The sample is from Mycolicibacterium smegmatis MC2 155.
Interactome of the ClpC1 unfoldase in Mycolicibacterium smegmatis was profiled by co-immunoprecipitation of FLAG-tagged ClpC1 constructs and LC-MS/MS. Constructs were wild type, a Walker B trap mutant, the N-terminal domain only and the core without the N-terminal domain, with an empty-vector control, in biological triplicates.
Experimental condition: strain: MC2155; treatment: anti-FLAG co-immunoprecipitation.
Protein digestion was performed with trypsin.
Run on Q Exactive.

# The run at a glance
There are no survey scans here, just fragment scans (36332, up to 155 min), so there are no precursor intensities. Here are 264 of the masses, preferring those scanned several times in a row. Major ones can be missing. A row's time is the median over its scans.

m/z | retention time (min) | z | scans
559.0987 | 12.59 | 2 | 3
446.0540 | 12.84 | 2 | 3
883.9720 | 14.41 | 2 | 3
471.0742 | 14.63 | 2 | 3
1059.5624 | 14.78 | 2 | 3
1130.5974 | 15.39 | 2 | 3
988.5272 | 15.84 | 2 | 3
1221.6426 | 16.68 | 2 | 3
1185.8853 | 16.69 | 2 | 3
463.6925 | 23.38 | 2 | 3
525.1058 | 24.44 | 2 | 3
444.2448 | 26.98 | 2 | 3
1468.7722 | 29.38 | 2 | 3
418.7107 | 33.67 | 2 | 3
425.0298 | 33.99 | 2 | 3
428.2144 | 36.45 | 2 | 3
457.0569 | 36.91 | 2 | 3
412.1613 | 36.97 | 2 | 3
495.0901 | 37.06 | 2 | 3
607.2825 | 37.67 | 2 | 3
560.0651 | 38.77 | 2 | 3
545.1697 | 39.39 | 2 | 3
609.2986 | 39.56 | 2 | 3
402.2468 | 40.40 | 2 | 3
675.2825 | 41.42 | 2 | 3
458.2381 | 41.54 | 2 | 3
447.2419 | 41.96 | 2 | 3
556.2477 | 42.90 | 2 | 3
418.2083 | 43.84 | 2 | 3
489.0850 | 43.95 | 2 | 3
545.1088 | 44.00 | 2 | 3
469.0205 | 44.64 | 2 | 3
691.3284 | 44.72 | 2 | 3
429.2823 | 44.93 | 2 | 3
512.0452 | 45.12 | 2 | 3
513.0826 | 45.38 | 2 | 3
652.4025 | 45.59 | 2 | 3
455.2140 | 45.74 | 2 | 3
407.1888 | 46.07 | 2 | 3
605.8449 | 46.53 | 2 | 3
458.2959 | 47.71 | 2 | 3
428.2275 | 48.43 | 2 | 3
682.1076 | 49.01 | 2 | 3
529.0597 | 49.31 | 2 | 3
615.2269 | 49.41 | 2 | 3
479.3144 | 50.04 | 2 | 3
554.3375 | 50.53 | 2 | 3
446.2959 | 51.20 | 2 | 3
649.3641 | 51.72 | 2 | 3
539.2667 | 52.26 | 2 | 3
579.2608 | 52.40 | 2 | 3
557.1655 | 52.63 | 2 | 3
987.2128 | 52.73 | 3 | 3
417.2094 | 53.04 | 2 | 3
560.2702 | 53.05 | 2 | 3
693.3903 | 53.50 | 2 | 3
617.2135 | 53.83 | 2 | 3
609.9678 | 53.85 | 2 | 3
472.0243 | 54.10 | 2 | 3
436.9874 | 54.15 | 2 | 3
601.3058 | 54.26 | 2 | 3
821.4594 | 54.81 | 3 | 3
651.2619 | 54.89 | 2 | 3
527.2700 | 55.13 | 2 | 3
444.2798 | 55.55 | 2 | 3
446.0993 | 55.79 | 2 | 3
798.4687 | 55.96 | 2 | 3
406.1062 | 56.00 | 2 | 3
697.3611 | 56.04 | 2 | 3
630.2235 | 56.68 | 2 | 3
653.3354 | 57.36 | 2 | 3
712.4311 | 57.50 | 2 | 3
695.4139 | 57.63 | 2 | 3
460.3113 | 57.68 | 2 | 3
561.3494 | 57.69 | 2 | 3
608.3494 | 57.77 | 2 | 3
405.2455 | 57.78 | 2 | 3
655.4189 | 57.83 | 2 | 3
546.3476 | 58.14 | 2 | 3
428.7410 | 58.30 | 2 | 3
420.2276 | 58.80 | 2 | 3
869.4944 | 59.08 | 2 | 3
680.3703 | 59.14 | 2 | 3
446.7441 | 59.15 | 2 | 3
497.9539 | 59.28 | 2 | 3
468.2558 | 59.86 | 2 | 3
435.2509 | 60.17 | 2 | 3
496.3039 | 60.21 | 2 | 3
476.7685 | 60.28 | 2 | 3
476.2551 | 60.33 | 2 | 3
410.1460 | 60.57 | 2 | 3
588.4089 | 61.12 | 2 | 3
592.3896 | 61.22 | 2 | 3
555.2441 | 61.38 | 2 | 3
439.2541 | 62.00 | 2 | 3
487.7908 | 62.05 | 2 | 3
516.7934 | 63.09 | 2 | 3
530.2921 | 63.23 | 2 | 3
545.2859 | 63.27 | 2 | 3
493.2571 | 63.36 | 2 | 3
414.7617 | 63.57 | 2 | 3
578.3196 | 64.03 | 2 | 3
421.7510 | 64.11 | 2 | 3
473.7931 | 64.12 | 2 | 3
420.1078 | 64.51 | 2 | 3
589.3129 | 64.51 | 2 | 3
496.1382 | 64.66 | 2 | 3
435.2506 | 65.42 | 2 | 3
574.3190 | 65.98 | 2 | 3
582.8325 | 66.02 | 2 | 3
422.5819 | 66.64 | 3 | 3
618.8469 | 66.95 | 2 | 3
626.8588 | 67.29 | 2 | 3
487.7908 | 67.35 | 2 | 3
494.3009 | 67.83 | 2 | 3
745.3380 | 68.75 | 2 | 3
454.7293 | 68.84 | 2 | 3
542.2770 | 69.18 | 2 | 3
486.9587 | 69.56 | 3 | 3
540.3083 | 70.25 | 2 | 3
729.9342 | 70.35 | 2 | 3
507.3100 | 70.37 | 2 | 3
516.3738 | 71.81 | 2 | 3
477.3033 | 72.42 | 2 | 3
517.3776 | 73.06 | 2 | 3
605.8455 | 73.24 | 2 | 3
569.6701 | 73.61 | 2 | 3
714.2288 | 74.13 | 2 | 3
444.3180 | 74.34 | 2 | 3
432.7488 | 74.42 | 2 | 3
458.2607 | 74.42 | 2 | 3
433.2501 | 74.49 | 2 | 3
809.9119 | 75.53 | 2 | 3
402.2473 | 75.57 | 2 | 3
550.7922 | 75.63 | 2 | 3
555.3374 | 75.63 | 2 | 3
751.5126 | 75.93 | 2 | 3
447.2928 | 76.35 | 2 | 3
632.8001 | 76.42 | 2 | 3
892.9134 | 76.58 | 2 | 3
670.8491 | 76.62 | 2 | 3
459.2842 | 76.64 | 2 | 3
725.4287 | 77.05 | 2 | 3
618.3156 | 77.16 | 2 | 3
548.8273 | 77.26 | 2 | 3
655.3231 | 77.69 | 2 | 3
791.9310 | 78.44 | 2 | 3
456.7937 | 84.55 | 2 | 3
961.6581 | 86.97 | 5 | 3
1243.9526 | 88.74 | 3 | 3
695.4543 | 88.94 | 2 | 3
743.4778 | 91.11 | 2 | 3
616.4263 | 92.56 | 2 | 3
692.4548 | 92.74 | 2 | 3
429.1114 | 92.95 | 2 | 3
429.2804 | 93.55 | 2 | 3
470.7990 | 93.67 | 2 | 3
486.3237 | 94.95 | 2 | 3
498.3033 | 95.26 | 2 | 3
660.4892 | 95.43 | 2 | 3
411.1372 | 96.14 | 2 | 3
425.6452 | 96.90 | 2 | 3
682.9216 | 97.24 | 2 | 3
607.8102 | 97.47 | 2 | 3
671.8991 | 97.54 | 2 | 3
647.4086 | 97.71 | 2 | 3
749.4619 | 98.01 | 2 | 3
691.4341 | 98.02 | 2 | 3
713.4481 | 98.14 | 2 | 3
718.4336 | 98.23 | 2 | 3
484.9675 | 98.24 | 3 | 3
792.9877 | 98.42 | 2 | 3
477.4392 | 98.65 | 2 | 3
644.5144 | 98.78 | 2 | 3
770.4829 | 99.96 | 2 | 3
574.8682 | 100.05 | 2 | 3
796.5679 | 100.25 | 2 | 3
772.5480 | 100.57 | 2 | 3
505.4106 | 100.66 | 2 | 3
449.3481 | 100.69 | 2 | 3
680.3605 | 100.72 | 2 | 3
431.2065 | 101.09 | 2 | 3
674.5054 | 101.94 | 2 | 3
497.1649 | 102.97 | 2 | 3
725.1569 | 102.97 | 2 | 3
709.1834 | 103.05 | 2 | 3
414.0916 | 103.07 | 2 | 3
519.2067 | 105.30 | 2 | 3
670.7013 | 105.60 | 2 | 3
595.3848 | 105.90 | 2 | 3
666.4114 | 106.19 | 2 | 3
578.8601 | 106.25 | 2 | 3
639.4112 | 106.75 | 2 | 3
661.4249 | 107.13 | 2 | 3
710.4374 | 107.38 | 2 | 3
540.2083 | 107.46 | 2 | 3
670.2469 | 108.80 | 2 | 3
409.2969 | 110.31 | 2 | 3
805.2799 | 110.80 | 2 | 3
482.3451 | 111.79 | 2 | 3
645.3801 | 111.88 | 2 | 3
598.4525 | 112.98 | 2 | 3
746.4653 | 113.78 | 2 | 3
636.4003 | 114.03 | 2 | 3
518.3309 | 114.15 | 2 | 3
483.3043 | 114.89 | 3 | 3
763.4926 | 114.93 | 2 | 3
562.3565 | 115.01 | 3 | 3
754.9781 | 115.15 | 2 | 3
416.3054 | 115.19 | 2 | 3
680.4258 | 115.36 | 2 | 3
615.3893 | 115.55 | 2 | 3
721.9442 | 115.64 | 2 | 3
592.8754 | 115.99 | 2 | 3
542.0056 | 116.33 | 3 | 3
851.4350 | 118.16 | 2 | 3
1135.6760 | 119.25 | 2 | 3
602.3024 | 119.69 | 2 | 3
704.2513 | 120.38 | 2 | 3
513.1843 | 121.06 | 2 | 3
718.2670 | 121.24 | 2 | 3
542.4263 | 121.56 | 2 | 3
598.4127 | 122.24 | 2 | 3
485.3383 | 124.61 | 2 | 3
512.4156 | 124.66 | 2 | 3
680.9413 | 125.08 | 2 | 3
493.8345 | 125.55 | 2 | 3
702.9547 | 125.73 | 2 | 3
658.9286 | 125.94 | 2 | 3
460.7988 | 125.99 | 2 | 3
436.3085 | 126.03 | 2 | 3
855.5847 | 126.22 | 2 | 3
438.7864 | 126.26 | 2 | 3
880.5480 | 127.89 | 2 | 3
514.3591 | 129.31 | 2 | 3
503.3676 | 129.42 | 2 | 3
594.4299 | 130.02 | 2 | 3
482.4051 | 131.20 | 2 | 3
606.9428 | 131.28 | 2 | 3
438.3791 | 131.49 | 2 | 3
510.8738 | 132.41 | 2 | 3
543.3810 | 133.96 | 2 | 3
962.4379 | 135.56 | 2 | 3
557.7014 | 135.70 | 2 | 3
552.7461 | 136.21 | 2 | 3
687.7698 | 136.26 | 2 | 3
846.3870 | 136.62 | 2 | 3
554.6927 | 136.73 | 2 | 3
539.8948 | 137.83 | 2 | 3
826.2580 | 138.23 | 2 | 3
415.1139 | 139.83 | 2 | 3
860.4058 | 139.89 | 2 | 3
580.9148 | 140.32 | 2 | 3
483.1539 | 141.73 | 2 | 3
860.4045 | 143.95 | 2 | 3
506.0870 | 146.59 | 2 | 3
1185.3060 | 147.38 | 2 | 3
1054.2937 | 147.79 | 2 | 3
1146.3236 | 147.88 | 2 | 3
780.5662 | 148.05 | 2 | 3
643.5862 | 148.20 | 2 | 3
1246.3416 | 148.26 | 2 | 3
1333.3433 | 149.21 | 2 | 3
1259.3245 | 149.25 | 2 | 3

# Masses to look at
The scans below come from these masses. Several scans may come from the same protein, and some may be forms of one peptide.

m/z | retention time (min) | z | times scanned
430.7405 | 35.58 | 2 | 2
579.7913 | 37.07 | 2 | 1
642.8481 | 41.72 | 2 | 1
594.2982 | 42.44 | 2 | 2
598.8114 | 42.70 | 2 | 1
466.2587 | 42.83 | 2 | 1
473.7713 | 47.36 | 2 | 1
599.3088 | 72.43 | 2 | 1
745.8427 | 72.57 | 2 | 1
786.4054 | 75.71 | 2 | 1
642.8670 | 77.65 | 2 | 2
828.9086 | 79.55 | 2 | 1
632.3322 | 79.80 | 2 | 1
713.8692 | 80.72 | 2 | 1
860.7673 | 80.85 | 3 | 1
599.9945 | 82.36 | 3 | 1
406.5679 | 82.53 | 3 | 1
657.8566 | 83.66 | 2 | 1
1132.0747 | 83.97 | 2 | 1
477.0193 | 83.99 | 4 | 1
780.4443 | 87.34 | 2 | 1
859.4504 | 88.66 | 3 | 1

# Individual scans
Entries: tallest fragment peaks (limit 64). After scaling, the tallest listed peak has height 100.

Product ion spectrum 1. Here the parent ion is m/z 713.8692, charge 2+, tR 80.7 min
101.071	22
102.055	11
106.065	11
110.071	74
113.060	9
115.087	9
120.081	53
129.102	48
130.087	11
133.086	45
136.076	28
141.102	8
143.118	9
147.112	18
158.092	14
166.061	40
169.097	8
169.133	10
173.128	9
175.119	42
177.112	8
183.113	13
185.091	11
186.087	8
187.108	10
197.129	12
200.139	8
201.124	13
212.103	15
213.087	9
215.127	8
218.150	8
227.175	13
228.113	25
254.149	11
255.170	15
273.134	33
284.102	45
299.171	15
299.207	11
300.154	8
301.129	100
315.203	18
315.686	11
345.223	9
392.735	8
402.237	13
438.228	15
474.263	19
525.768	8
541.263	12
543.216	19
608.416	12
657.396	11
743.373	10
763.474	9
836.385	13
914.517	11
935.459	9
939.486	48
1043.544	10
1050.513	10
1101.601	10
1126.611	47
Explained peaks: 301.13 (b2+), 110.07 (imm H), 129.10 (y1-H2O+), 1126.61 (y12+), 273.13 (a2+), 136.08 (imm Y), 147.11 (y1+), 315.20 (y3+), 402.24 (y4+), 201.12 (y2-NH3+), 541.26 (int(PDGTVA)), 130.09 (y1-NH3+), 657.40 (y7+), 218.15 (y2+), 200.14 (y2-H2O+)
Likeliest peptide: YHPDGTVALASPAK
Chance of being right: 99%
Next best: none close

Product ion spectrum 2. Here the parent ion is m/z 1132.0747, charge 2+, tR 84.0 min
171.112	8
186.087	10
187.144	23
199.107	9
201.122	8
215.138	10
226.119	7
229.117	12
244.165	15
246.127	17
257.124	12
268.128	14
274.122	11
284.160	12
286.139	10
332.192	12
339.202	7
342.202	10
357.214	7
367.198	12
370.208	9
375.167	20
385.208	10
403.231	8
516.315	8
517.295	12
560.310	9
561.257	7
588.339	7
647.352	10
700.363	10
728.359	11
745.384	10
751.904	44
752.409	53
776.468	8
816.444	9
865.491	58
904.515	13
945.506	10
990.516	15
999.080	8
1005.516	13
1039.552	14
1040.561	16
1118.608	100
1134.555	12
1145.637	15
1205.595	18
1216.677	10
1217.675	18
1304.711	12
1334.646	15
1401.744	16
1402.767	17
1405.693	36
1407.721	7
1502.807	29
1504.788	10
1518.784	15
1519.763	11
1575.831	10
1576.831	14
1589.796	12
Explained peaks: 1405.69 (y15+), 1205.60 (y13+), 1334.65 (y14+), 244.17 (y2+), 1005.52 (y11+), 1589.80 (y17+), 257.12 (int(NAA)), 517.30 (y5+), 1134.56 (y12+), 229.12 (b2+), 728.36 (b7-NH3+), 342.20 (b3+), 745.38 (b7+), 385.21 (int(ALAE)), 370.21 (int(NAAL)), 201.12 (a2+), 588.34 (y6+)
Likeliest peptide: LDLFNAALAEAESGTTAAATTPK
Chance of being right: 99%
Next best: none close

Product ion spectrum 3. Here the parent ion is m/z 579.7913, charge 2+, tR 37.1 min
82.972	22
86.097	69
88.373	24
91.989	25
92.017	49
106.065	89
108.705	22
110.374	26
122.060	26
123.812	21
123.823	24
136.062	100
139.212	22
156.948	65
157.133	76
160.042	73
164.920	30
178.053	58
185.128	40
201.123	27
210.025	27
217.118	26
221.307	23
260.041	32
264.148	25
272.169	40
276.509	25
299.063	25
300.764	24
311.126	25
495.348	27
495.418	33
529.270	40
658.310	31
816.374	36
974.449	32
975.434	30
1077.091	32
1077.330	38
Explained peaks: 157.13 (a2+), 86.10 (imm L/I), 529.27 (y5+), 272.17 (y2+), 185.13 (b2+), 816.37 (y8+), 974.45 (y10+), 658.31 (y6+)
Likeliest peptide: ALSASAEGAEPR
Chance of being right: 90%
Next best: none close

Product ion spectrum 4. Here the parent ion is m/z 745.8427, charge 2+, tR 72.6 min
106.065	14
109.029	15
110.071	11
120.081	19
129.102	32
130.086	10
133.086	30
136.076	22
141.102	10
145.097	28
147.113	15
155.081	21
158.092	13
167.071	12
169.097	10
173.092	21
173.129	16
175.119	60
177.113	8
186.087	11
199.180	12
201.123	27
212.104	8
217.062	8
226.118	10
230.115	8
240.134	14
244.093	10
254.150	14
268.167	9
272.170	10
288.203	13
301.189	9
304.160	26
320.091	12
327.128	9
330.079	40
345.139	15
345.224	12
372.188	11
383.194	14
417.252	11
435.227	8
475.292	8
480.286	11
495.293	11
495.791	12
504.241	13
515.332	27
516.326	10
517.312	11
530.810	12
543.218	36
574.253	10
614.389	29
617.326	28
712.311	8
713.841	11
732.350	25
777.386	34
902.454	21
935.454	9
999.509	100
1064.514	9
Explained peaks: 999.51 (y9+), 175.12 (y1+), 145.10 (a2+), 617.33 (y5+), 304.16 (y2+), 732.35 (y6+), 155.08 (b2-H2O+), 173.09 (b2+), 902.45 (y8+), 345.14 (b4+), 383.19 (int(PGLD)), 158.09 (y1-NH3+), 504.24 (y4+), 320.09 (int(GDM[Oxidation])), 713.84 (parent-CH4SO++), 244.09 (int(AGD)), 268.17 (int(PGL)), 327.13 (b4-H2O+), 212.10 (b3-H2O+), 230.12 (b3+)
Likeliest peptide: TAGDM[Oxidation]PGLDIAEER
Chance of being right: 99%
Next best: none close

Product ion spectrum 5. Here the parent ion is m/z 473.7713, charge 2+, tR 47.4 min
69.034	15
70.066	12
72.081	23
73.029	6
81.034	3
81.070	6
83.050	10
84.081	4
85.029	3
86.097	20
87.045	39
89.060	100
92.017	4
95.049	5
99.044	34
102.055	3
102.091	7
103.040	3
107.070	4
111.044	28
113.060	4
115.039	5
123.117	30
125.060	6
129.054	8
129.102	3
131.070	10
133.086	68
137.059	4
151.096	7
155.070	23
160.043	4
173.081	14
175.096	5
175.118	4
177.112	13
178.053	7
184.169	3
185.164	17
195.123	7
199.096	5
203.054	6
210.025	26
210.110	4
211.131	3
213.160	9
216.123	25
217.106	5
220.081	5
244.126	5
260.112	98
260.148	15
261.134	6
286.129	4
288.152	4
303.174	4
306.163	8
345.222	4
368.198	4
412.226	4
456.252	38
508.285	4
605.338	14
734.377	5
Explained peaks: 72.08 (imm V), 86.10 (imm L/I), 185.16 (a2+), 605.34 (y5+), 70.07 (imm P), 213.16 (b2+), 734.38 (y6+), 303.17 (y5++), 508.29 (y4+), 175.12 (y1+), 345.22 (y3+), 102.06 (imm E)
Likeliest peptide: VLEPYGIR
Chance of being right: 90%
Next best: none close

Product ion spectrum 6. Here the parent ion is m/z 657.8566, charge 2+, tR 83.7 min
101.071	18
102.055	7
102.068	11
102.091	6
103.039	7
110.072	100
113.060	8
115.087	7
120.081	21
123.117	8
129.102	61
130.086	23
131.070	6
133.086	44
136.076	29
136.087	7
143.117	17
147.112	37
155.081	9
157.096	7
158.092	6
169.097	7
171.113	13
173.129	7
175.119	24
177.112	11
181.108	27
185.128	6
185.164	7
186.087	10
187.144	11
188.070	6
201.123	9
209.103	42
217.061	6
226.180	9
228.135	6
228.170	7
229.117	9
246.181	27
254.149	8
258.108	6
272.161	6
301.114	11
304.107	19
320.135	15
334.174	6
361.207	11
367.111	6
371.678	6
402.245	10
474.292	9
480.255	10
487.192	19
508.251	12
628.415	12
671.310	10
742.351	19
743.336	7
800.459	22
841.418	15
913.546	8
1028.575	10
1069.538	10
Explained peaks: 110.07 (imm H), 129.10 (y1-H2O+), 209.10 (b2+), 147.11 (y1+), 136.08 (imm Y), 181.11 (a2+), 246.18 (y2+), 130.09 (y1-NH3+), 742.35 (b7+), 143.12 (int(GI-CO)), 320.14 (b3-H2O+), 841.42 (b8+), 171.11 (int(GI)), 508.25 (b5+), 361.21 (y3+), 671.31 (b6+), 480.26 (a5+), 1069.54 (b10+), 229.12 (int(ID)), 474.29 (y4+), 201.12 (int(ID-CO)), 228.17 (y2-H2O+), 102.06 (imm E), 258.11 (int(AEG)), 334.17 (int(GIY)), 371.68 (b7++)
Likeliest peptide: HAEGIYAVIDVK
Chance of being right: 99%
Next best: none close
Likely interfering peptide: VGQDLGDLLGLGR/2 at m/z 656.86, with 157.10 (b2+), 175.12 (y1+), 402.25 (y4+), 628.42 (y6+), 800.46 (y8+), 913.55 (y9+), 1028.58 (y10+)

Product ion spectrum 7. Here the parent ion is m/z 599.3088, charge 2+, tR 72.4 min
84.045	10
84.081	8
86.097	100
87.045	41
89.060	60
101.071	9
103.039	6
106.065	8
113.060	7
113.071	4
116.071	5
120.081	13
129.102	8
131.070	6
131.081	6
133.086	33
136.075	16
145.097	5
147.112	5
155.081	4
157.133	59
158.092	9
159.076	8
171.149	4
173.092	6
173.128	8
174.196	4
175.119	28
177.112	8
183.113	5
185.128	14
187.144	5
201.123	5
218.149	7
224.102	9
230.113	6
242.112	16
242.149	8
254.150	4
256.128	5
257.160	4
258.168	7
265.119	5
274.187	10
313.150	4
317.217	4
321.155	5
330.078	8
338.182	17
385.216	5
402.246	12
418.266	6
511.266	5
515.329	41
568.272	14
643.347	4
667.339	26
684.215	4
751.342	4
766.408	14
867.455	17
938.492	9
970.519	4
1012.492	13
Explained peaks: 175.12 (y1+), 667.34 (y5+), 867.46 (y7+), 338.18 (y2+), 136.08 (imm Y), 242.11 (b3-H2O+), 766.41 (y6+), 568.27 (y4+), 84.05 (imm E-H2O), 938.49 (y8+), 158.09 (y1-NH3+), 159.08 (b2+), 131.08 (a2+), 511.27 (y9-H2O++), 321.16 (y2-NH3+), 313.15 (b4-H2O+)
Likeliest peptide: ASTATVVTEYR
Chance of being right: 99%
Next best: none close

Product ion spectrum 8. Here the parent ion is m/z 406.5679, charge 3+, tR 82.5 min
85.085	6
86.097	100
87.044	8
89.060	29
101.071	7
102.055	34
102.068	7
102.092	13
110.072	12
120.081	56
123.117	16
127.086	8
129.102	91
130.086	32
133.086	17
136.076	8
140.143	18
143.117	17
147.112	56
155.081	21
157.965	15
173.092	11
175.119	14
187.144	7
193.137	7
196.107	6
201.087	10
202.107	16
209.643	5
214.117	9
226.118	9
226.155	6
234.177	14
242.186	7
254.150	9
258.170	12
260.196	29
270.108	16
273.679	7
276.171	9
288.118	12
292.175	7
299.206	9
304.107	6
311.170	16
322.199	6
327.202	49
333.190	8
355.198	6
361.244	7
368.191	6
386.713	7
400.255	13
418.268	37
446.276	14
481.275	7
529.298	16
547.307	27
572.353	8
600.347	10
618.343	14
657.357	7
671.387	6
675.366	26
Explained peaks: 86.10 (imm L/I), 129.10 (y1-H2O+), 120.08 (imm F), 147.11 (y1+), 418.27 (y4+), 102.06 (imm E), 130.09 (y1-NH3+), 260.20 (y2+), 547.31 (y5+), 675.37 (y7+), 155.08 (int(PG)), 529.30 (y5-H2O+), 270.11 (int(EGT-H2O)), 446.28 (b4+), 618.34 (y6+), 400.26 (y4-H2O+), 288.12 (int(EGT)), 173.09 (int(AE-CO)), 201.09 (int(AE)), 600.35 (b6+), 276.17 (b2+), 299.21 (int(KGL)), 226.12 (int(PGA)), 572.35 (a6+), 127.09 (int(PG-CO)), 333.19 (b3+), 386.71 (y8++), 361.24 (y3+), 657.36 (y7-H2O+), 242.19 (y2-H2O+), 671.39 (b7+)
Likeliest peptide: FKGLPGAEGTLK
Chance of being right: 99%
Next best: none close

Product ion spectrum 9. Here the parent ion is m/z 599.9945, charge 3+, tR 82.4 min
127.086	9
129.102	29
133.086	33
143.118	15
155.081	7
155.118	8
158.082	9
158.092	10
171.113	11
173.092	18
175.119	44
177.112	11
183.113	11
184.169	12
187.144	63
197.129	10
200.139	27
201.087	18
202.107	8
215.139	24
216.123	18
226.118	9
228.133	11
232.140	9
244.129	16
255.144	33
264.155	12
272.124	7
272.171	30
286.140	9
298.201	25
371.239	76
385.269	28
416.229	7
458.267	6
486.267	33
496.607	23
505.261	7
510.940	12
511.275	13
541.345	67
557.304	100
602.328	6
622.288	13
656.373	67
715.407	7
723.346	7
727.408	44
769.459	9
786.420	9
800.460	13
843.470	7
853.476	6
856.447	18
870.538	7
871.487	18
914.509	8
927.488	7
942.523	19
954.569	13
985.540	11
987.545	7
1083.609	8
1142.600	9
Explained peaks: 557.30 (y5+), 371.24 (y3+), 656.37 (y6+), 187.14 (a2+), 175.12 (y1+), 727.41 (y7+), 486.27 (y4+), 255.14 (y2-NH3+), 272.17 (y2+), 215.14 (b2+), 942.52 (b10+), 856.45 (y8+), 201.09 (int(AE)), 871.49 (b9+), 173.09 (int(AE-CO)), 244.13 (int(DK)), 143.12 (int(AV-CO)), 171.11 (int(AV)), 158.09 (y1-NH3+), 197.13 (b2-H2O+), 286.14 (int(VAD)), 1142.60 (b12+), 927.49 (y9+), 272.12 (int(AAE)), 853.48 (b9-H2O+)
Likeliest peptide: TIDKVVGSAAEAVADVPR
Chance of being right: 99%
Next best: none close

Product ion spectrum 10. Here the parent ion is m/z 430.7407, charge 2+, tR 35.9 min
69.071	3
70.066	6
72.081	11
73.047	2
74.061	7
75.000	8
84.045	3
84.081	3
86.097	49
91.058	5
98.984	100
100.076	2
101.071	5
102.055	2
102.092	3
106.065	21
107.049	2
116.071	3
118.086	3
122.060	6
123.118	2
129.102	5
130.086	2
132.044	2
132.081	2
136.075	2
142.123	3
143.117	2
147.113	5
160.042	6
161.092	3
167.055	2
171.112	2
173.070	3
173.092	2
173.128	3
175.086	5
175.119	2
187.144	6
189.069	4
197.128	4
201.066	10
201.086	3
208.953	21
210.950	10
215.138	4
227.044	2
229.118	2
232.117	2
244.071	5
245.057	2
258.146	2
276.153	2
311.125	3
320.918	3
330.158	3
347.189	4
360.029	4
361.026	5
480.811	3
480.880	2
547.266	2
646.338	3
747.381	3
Explained peaks: 86.10 (imm L/I), 72.08 (imm V), 74.06 (imm T), 187.14 (a2+), 129.10 (y1-H2O+), 147.11 (y1+), 215.14 (b2+), 197.13 (b2-H2O+), 347.19 (y3+), 84.05 (imm E-H2O), 330.16 (y3-NH3+), 646.34 (y6+), 84.08 (imm K-NH3), 747.38 (y7+), 276.15 (y2+), 547.27 (y5+), 130.09 (y1-NH3+), 102.06 (imm E), 258.15 (y2-H2O+)
Likeliest peptide: ITVAEAEK
Chance of being right: 99%
Next best: none close

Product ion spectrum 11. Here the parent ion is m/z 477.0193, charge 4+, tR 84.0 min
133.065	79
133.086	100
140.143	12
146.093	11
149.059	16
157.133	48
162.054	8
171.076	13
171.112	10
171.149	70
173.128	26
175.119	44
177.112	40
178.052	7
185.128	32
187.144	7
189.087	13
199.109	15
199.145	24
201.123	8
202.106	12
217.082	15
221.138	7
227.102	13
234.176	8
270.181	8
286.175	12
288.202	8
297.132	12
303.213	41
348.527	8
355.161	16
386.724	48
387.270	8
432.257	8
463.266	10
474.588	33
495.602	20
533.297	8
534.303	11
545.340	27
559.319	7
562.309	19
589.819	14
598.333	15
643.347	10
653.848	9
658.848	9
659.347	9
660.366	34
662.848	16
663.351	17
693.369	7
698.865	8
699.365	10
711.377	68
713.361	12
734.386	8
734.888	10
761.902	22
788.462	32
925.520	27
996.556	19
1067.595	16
Explained peaks: 171.15 (a2+), 711.38 (y12++), 157.13 (int(AL-CO)), 175.12 (y1+), 303.21 (y2+), 660.37 (y5+), 474.59 (y12+++), 788.46 (y6+), 185.13 (int(AL)), 925.52 (y7+), 545.34 (y4+), 199.15 (b2+), 761.90 (y13++), 996.56 (y8+), 663.35 (y11++ M+1), 355.16 (int(PEQ)), 662.85 (y11++), 1067.60 (y9+), 199.11 (int(TP)), 598.33 (y10++), 589.82 (y10-NH3++), 227.10 (int(PE)), 286.18 (int(ALT)), 534.30 (y9++), 463.27 (y7++), 171.11 (int(VA)), 643.35 (y5-NH3+), 653.85 (y11-H2O++), 432.26 (y3+), 270.18 (b3+)
Likeliest peptide: VVALTPEQAAHKDIEKR
Chance of being right: 99%
Next best: none close

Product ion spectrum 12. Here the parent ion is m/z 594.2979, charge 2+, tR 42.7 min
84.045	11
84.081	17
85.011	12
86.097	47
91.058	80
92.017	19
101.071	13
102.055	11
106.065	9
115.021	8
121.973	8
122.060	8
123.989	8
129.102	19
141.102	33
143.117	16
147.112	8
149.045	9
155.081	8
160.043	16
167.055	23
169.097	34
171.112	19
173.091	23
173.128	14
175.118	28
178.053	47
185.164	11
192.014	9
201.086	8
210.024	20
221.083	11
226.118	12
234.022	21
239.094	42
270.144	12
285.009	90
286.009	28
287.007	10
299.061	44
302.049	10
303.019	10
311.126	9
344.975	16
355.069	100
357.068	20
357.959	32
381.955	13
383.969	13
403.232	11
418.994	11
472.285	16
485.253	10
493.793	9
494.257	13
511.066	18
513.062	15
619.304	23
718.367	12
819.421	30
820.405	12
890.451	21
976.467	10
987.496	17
Explained peaks: 86.10 (imm L/I), 819.42 (y7+), 175.12 (y1+), 619.30 (y5+), 173.09 (a2+), 890.45 (y8+), 987.50 (y9+), 494.26 (y9++), 718.37 (y6+), 270.14 (a3+), 102.06 (imm E), 84.05 (imm E-H2O), 403.23 (y3+), 485.25 (y9-H2O++), 201.09 (b2+)
Likeliest peptide: AEPATVSELDR
Chance of being right: 99%
Next best: none close

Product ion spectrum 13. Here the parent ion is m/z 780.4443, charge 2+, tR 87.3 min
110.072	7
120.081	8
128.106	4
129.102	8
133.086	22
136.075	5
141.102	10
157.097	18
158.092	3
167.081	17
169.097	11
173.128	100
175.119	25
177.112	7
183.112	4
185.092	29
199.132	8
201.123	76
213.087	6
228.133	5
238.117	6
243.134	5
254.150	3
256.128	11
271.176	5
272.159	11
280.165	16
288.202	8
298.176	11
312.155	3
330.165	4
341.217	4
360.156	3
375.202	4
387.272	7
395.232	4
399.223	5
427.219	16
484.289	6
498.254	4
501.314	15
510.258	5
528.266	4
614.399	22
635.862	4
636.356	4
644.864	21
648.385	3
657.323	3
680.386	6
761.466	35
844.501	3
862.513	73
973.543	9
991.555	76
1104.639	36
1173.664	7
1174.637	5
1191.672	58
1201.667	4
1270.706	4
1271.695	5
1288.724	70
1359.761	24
Explained peaks: 173.13 (a2+), 201.12 (b2+), 991.56 (y8+), 862.51 (y7+), 1288.72 (y11+), 1191.67 (y10+), 1104.64 (y9+), 761.47 (y6+), 185.09 (int(PS)), 175.12 (y1+), 1359.76 (y12+), 614.40 (y5+), 644.86 (y11++), 157.10 (int(PS-CO)), 167.08 (int(PS-H2O)), 427.22 (int(PSLE)), 280.17 (int(PSL-H2O)), 501.31 (y4+), 256.13 (int(APS)), 169.10 (int(AP)), 298.18 (int(PSL)), 272.16 (b3+), 141.10 (int(AP-CO)), 973.54 (y8-H2O+), 120.08 (imm F), 288.20 (y2+), 1173.66 (y10-H2O+), 387.27 (y3+), 238.12 (int(APS-H2O)), 680.39 (y12++), 484.29 (y4-NH3+), 1174.64 (y10-NH3+), 1271.70 (y11-NH3+), 271.18 (y2-NH3+), 228.13 (int(LN)), 243.13 (int(LE)), 635.86 (y11-H2O++), 1270.71 (y11-H2O+), 183.11 (b2-H2O+), 528.27 (int(PSLET)), 330.17 (int(SLE)), 636.36 (y11-NH3++), 375.20 (int(FLN)), 844.50 (y7-H2O+), 254.15 (b3-H2O+), 158.09 (y1-NH3+), 312.16 (int(SLE-H2O))
Likeliest peptide: TVAPSLETFLNVIR
Chance of being right: 99%
Next best: none close

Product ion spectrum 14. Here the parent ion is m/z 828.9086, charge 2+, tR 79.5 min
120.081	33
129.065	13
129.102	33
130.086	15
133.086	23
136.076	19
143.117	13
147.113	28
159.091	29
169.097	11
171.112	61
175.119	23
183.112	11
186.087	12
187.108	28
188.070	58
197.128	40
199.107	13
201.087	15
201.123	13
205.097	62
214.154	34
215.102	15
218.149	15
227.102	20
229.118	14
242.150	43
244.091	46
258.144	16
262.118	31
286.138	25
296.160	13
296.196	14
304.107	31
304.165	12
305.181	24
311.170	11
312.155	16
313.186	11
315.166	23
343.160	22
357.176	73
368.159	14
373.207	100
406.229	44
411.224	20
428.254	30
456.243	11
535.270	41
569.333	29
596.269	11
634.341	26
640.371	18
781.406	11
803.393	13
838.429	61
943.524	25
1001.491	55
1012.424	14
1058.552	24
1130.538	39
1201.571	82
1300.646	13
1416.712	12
Explained peaks: 1201.57 (y11+), 357.18 (b4+), 205.10 (int(GF)), 838.43 (y8+), 171.11 (b2+), 1001.49 (y9+), 244.09 (int(GAD)), 406.23 (y4+), 242.15 (b3+), 535.27 (y5+), 1130.54 (y10+), 214.15 (a3+), 120.08 (imm F), 129.10 (y1-H2O+), 187.11 (int(DV-CO)), 147.11 (y1+), 634.34 (y6+), 286.14 (int(ADV)), 305.18 (y3+), 343.16 (int(GADV)), 136.08 (imm Y), 201.09 (int(AE)), 130.09 (y1-NH3+), 218.15 (y2+), 215.10 (int(DV)), 368.16 (int(YGF)), 229.12 (int(VE)), 201.12 (y2-NH3+), 143.12 (a2+), 1300.65 (y12+), 129.07 (int(GA)), 304.17 (int(GFV)), 456.24 (b5+), 781.41 (y7+)
Likeliest peptide: LGADVAEYGFVETSAK
Chance of being right: 99%
Next best: none close

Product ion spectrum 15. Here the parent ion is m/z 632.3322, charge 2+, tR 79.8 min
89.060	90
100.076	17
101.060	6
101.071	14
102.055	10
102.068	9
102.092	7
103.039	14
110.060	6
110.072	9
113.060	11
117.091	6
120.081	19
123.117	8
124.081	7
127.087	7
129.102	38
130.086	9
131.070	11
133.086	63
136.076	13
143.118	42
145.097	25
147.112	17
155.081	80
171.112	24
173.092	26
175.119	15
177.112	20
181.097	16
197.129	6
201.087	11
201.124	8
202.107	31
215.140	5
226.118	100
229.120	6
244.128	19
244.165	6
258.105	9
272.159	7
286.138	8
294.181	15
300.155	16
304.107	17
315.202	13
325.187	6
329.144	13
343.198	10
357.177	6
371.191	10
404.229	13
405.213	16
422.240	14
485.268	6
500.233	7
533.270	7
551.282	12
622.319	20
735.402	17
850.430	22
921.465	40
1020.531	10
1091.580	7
Explained peaks: 226.12 (b3-H2O+), 155.08 (b2-H2O+), 143.12 (int(AV-CO)), 921.47 (y8+), 129.10 (y1-H2O+), 173.09 (b2+), 145.10 (a2+), 171.11 (int(AV)), 850.43 (y7+), 622.32 (y5+), 244.13 (b3+), 120.08 (imm F), 147.11 (y1+), 735.40 (y6+), 300.16 (int(ADI)), 405.21 (y3-NH3+), 294.18 (y2+), 101.07 (imm Q), 422.24 (y3+), 329.14 (int(AEQ)), 404.23 (y3-H2O+), 315.20 (a4+), 551.28 (y4+), 201.09 (int(AE)), 371.19 (int(ADIA)), 1020.53 (y9+), 102.06 (imm E), 343.20 (b4+), 130.09 (y1-NH3+), 201.12 (int(DI-CO)), 286.14 (int(VAD)), 1091.58 (y10+), 533.27 (y4-H2O+), 272.16 (int(TAV)), 325.19 (b4-H2O+), 229.12 (int(DI)), 357.18 (int(AVAD))
Likeliest peptide: ATAVADIAEQFK
Chance of being right: 99%
Next best: none close

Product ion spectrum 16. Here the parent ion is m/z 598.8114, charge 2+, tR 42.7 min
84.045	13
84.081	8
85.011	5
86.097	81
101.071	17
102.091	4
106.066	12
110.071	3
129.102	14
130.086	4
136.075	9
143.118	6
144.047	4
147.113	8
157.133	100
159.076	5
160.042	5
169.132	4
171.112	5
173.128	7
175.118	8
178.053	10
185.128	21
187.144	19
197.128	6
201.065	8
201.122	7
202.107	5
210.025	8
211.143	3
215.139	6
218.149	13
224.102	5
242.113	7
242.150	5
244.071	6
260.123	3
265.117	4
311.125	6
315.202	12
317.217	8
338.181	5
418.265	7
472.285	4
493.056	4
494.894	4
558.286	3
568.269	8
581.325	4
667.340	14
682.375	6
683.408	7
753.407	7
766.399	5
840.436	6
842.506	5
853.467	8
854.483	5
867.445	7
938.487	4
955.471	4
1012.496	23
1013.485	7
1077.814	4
Explained peaks: 157.13 (a2+), 86.10 (imm L/I), 1012.50 (y10+), 185.13 (b2+), 129.10 (y1-H2O+), 218.15 (y2+), 136.08 (imm Y), 84.08 (imm K-NH3), 147.11 (y1+), 317.22 (y3+), 418.27 (y4+), 753.41 (y7+), 201.12 (y2-NH3+), 840.44 (y8+), 682.38 (y6+), 143.12 (int(LG-CO)), 242.15 (b3+), 171.11 (int(LG)), 130.09 (y1-NH3+), 955.47 (y9+), 581.33 (y5+), 265.12 (int(TY))
Likeliest peptide: ALGDSATYTVAK
Chance of being right: 99%
Next best: none close
Likely interfering peptide: ASTATVVTEYR/2 at m/z 599.31, with 159.08 (b2+), 175.12 (y1+), 260.12 (b3+), 338.18 (y2+), 568.27 (y4+), 667.34 (y5+), 938.49 (y8+)

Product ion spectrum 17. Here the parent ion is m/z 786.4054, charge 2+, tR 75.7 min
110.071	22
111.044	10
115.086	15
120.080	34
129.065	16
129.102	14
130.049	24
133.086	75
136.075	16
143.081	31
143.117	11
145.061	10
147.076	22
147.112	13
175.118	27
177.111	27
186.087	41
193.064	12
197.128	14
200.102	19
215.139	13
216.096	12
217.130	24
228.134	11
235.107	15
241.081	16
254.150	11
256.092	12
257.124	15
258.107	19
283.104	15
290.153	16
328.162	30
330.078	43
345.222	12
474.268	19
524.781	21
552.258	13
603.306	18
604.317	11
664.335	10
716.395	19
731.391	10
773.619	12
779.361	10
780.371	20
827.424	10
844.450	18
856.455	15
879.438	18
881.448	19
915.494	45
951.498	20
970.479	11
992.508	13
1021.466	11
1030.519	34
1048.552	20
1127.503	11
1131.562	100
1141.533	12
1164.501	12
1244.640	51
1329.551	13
Explained peaks: 1131.56 (y10+), 1244.64 (y11+), 915.49 (y8+), 1030.52 (y9+), 143.08 (b2+), 328.16 (b4+), 175.12 (y1+), 951.50 (b10-H2O+), 474.27 (y4+), 716.40 (y6+), 200.10 (b3+), 844.45 (y7+), 603.31 (y5+), 115.09 (a2+), 257.12 (int(AGQ)), 345.22 (y3+), 827.42 (y7-NH3+)
Likeliest peptide: AAGQITDAQLEELGR
Chance of being right: 99%
Next best: none close

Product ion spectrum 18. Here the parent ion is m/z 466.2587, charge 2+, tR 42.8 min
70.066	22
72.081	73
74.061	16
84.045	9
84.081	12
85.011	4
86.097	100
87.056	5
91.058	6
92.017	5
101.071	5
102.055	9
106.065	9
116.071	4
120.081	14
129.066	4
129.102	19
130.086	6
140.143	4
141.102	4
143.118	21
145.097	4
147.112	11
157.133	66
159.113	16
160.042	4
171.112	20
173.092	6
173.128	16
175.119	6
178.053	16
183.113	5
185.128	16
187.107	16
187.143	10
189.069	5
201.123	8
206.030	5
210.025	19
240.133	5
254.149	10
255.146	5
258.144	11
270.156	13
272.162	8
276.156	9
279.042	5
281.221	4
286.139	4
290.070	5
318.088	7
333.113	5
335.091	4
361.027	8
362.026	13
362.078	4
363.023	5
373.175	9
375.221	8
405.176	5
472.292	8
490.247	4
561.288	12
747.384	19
Explained peaks: 86.10 (imm L/I), 72.08 (imm V), 157.13 (a2+), 143.12 (int(VA-CO)), 171.11 (int(VA)), 747.38 (y7+), 129.10 (y1-H2O+), 173.13 (int(LS-CO)), 187.11 (int(SV)), 185.13 (b2+), 159.11 (int(SV-CO)), 561.29 (y5+), 84.08 (imm K-NH3), 258.14 (y2-H2O+), 147.11 (y1+), 254.15 (b3-H2O+), 84.05 (imm E-H2O), 102.06 (imm E), 276.16 (y2+), 201.12 (int(LS)), 272.16 (b3+), 375.22 (y3+), 130.09 (y1-NH3+), 183.11 (int(LS-H2O)), 286.14 (int(VAD)), 490.25 (y4+)
Likeliest peptide: ALSVADVEK
Chance of being right: 99%
Next best: none close

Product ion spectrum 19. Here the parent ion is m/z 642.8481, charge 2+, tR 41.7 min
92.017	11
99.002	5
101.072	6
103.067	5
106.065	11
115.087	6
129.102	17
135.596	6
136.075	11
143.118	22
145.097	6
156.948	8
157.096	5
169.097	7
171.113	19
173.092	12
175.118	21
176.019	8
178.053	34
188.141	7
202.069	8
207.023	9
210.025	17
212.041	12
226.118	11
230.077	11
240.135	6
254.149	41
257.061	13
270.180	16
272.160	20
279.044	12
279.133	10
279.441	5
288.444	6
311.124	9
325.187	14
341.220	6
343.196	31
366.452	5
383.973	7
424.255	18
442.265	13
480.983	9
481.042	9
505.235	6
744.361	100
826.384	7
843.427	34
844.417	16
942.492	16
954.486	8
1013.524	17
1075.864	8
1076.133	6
Explained peaks: 744.36 (y8+), 254.15 (b3-H2O+), 843.43 (y9+), 343.20 (b4+), 143.12 (int(VA-CO)), 175.12 (y1+), 272.16 (b3+), 171.11 (int(VA)), 424.26 (b5-H2O+), 942.49 (y10+), 270.18 (int(VAV)), 325.19 (b4-H2O+), 442.27 (b5+), 173.09 (b2+), 169.10 (int(PA)), 505.24 (y5+), 145.10 (a2+), 240.14 (int(PAA))
Likeliest peptide: ATVAVVPAAGSGER
Chance of being right: 99%
Next best: none close

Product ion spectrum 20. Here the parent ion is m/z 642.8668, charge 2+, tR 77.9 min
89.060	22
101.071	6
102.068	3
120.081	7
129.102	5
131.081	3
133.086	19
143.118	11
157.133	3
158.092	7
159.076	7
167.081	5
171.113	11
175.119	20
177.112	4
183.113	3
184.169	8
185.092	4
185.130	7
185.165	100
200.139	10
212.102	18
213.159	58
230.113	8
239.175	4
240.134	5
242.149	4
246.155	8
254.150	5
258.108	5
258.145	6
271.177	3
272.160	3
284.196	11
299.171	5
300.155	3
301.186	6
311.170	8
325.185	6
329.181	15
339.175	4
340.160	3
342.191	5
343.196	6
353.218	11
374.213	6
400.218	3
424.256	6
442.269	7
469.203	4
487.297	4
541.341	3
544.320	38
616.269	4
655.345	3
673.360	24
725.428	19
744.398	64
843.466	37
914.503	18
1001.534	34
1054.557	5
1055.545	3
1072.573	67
Explained peaks: 185.17 (a2+), 1072.57 (y11+), 744.40 (y7+), 213.16 (b2+), 544.32 (y5+), 843.47 (y8+), 1001.53 (y10+), 673.36 (y6+), 175.12 (y1+), 914.50 (y9+), 212.10 (int(ASA-H2O)), 329.18 (int(ASAV)), 143.12 (int(AV-CO)), 171.11 (int(AV)), 284.20 (b3+), 353.22 (b4-H2O+), 230.11 (int(ASA)), 246.16 (y2+), 185.13 (int(IA)), 159.08 (int(AS)), 158.09 (y1-NH3+), 442.27 (b5+), 374.21 (y3+), 424.26 (b5-H2O+), 258.15 (int(SAV)), 101.07 (imm Q), 343.20 (int(IASA)), 299.17 (int(GLQ)), 258.11 (int(AEG)), 1054.56 (y11-H2O+), 240.13 (int(SAV-H2O)), 254.15 (int(IAS-H2O)), 242.15 (int(LQ)), 487.30 (y4+), 1055.55 (y11-NH3+), 272.16 (int(IAS)), 131.08 (int(AS-CO)), 300.16 (int(VAE)), 157.13 (int(IA-CO)), 655.35 (y6-H2O+)
Likeliest peptide: VIASAVAEGLQAR
Chance of being right: 99%
Next best: none close

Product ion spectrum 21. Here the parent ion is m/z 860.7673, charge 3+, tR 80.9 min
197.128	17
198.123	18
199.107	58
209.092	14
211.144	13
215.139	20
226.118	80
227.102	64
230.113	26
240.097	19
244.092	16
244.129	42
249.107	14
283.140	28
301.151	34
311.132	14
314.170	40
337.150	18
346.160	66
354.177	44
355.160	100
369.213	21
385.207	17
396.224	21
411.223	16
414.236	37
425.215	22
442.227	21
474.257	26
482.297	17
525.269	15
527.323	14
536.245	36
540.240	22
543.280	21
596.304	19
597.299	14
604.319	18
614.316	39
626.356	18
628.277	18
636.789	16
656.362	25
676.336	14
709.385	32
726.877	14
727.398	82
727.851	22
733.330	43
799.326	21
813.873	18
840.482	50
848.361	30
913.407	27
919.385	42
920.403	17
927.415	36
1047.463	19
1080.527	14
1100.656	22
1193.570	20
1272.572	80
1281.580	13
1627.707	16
Explained peaks: 355.16 (int(PEQ)), 727.40 (b8+), 1272.57 (y12+), 346.16 (y3+), 840.48 (b9+), 354.18 (int(QPQ)), 733.33 (y7+), 919.39 (y9+), 314.17 (int(ALE)), 414.24 (b5+), 301.15 (int(GDK)), 709.39 (b8-H2O+), 848.36 (y8+), 474.26 (y4+), 230.11 (int(TGA)), 656.36 (b7+), 425.22 (int(PQQA)), 540.24 (int(PQQAD)), 442.23 (int(DKPT)), 396.22 (b5-H2O+), 215.14 (b2+), 1047.46 (y10+), 628.28 (y12-NH3++), 337.15 (int(PEQ-H2O)), 813.87 (y15++), 197.13 (b2-H2O+), 385.21 (int(AALE)), 636.79 (y12++), 249.11 (y2+), 527.32 (b6+)
Likeliest peptide: ITGAALEALLPEQPQQADSGDKPTE as its M+1 isotope
Chance of being right: 99%
Next best: none close

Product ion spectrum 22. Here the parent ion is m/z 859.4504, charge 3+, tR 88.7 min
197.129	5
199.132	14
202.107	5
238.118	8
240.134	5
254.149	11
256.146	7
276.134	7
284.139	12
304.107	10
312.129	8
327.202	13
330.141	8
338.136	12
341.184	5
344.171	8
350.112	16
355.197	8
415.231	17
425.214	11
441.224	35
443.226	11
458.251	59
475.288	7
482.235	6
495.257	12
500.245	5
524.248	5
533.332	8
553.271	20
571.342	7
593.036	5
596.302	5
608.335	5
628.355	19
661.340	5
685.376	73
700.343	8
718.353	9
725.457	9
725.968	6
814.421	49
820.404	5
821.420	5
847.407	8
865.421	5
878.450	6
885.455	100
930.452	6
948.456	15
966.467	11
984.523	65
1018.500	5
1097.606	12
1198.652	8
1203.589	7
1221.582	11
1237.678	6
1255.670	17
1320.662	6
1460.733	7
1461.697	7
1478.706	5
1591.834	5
Explained peaks: 885.46 (y8+), 685.38 (y6+), 984.52 (y9+), 458.25 (y3+), 814.42 (y7+), 441.22 (y3-NH3+), 553.27 (b8-H2O+), 628.36 (y5+), 1255.67 (y12+), 415.23 (a6+), 948.46 (b11-H2O+), 1097.61 (y10+), 284.14 (int(PW)), 443.23 (b6+), 966.47 (b11+), 1221.58 (b14+), 425.21 (b6-H2O+), 718.35 (b9+), 330.14 (b5+), 847.41 (b10-H2O+), 312.13 (b5-H2O+), 1198.65 (y11+), 700.34 (b9-H2O+), 344.17 (y2-NH3+), 355.20 (int(PTGV)), 1203.59 (b14-H2O+), 276.13 (int(GAF)), 256.15 (int(PW-CO)), 1460.73 (b17-H2O+), 571.34 (y4+), 482.24 (b7-H2O+), 1237.68 (y12-H2O+), 1320.66 (b15+), 865.42 (b10+), 500.25 (b7+), 1478.71 (b17+)
Likeliest peptide: AGGSGIGAFFTPTGVGTLVAEGGLPWR as its M+1 isotope
Chance of being right: 99%
Next best: none close

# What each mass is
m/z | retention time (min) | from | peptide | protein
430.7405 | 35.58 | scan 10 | ITVAEAEK | scoA
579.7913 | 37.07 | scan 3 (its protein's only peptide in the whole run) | ALSASAEGAEPR | prcA (rests on one peptide)
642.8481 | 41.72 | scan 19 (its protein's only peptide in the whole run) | ATVAVVPAAGSGER | ispD (rests on one peptide)
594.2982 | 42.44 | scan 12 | AEPATVSELDR | rpsF
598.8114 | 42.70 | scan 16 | ALGDSATYTVAK | rplJ
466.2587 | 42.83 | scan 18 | ALSVADVEK | rplJ
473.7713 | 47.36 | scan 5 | VLEPYGIR | ilvH
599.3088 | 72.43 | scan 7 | ASTATVVTEYR | rplJ
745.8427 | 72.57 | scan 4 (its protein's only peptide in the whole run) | TAGDM[Oxidation]PGLDIAEER | Transcriptional regulator, MarR family protein (A0R5Y7) (rests on one peptide)
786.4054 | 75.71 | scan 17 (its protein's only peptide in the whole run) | AAGQITDAQLEELGR | Transcriptional regulator, GntR family (I7FZK7) (rests on one peptide)
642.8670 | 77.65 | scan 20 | VIASAVAEGLQAR | rpsB
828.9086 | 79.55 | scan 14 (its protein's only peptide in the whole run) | LGADVAEYGFVETSAK | infC (rests on one peptide)
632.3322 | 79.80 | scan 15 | ATAVADIAEQFK | rplJ
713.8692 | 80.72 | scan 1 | YHPDGTVALASPAK | scoA
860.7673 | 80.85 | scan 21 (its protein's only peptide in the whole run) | ITGAALEALLPEQPQQADSGDKPTE as its M+1 isotope | prcA (rests on one peptide)
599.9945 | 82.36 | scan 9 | TIDKVVGSAAEAVADVPR | scoA
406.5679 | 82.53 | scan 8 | FKGLPGAEGTLK | rpsP
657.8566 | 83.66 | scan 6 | HAEGIYAVIDVK | rpsF
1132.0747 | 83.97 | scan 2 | LDLFNAALAEAESGTTAAATTPK | rpsP
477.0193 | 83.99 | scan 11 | VVALTPEQAAHKDIEKR | scoA
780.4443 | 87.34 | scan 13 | TVAPSLETFLNVIR | rpsF
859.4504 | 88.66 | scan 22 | AGGSGIGAFFTPTGVGTLVAEGGLPWR as its M+1 isotope | scoA

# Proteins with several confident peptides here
- Scans 1, 9, 10, 11 and 22: 5 peptides of 3-oxoacid CoA-transferase, A subunit (scoA, I7F9T4). These scans cover residues 2-19, 111-151, 204-211 and 233-249 of its 265 residues.
- Scans 2 and 8: 2 peptides of Small ribosomal subunit protein bS16 (rpsP, A0QV37). These scans cover residues 83-94 and 103-125 of its 156 residues.
- Scans 3 and 21: 2 peptides of Proteasome subunit alpha (prcA, A0QZ46). These scans cover residues 187-198 and 222-246 of its 246 residues.
- Scans 6, 12 and 13: 3 peptides of Small ribosomal subunit protein bS6 (rpsF, A0R7F9). These scans cover residues 12-25 and 49-71 of its 90 residues.
- Scans 7, 15, 16 and 18: 4 peptides of Large ribosomal subunit protein uL10 (rplJ, A0QS62). These scans cover residues 7-29, 42-53 and 114-122 of its 175 residues.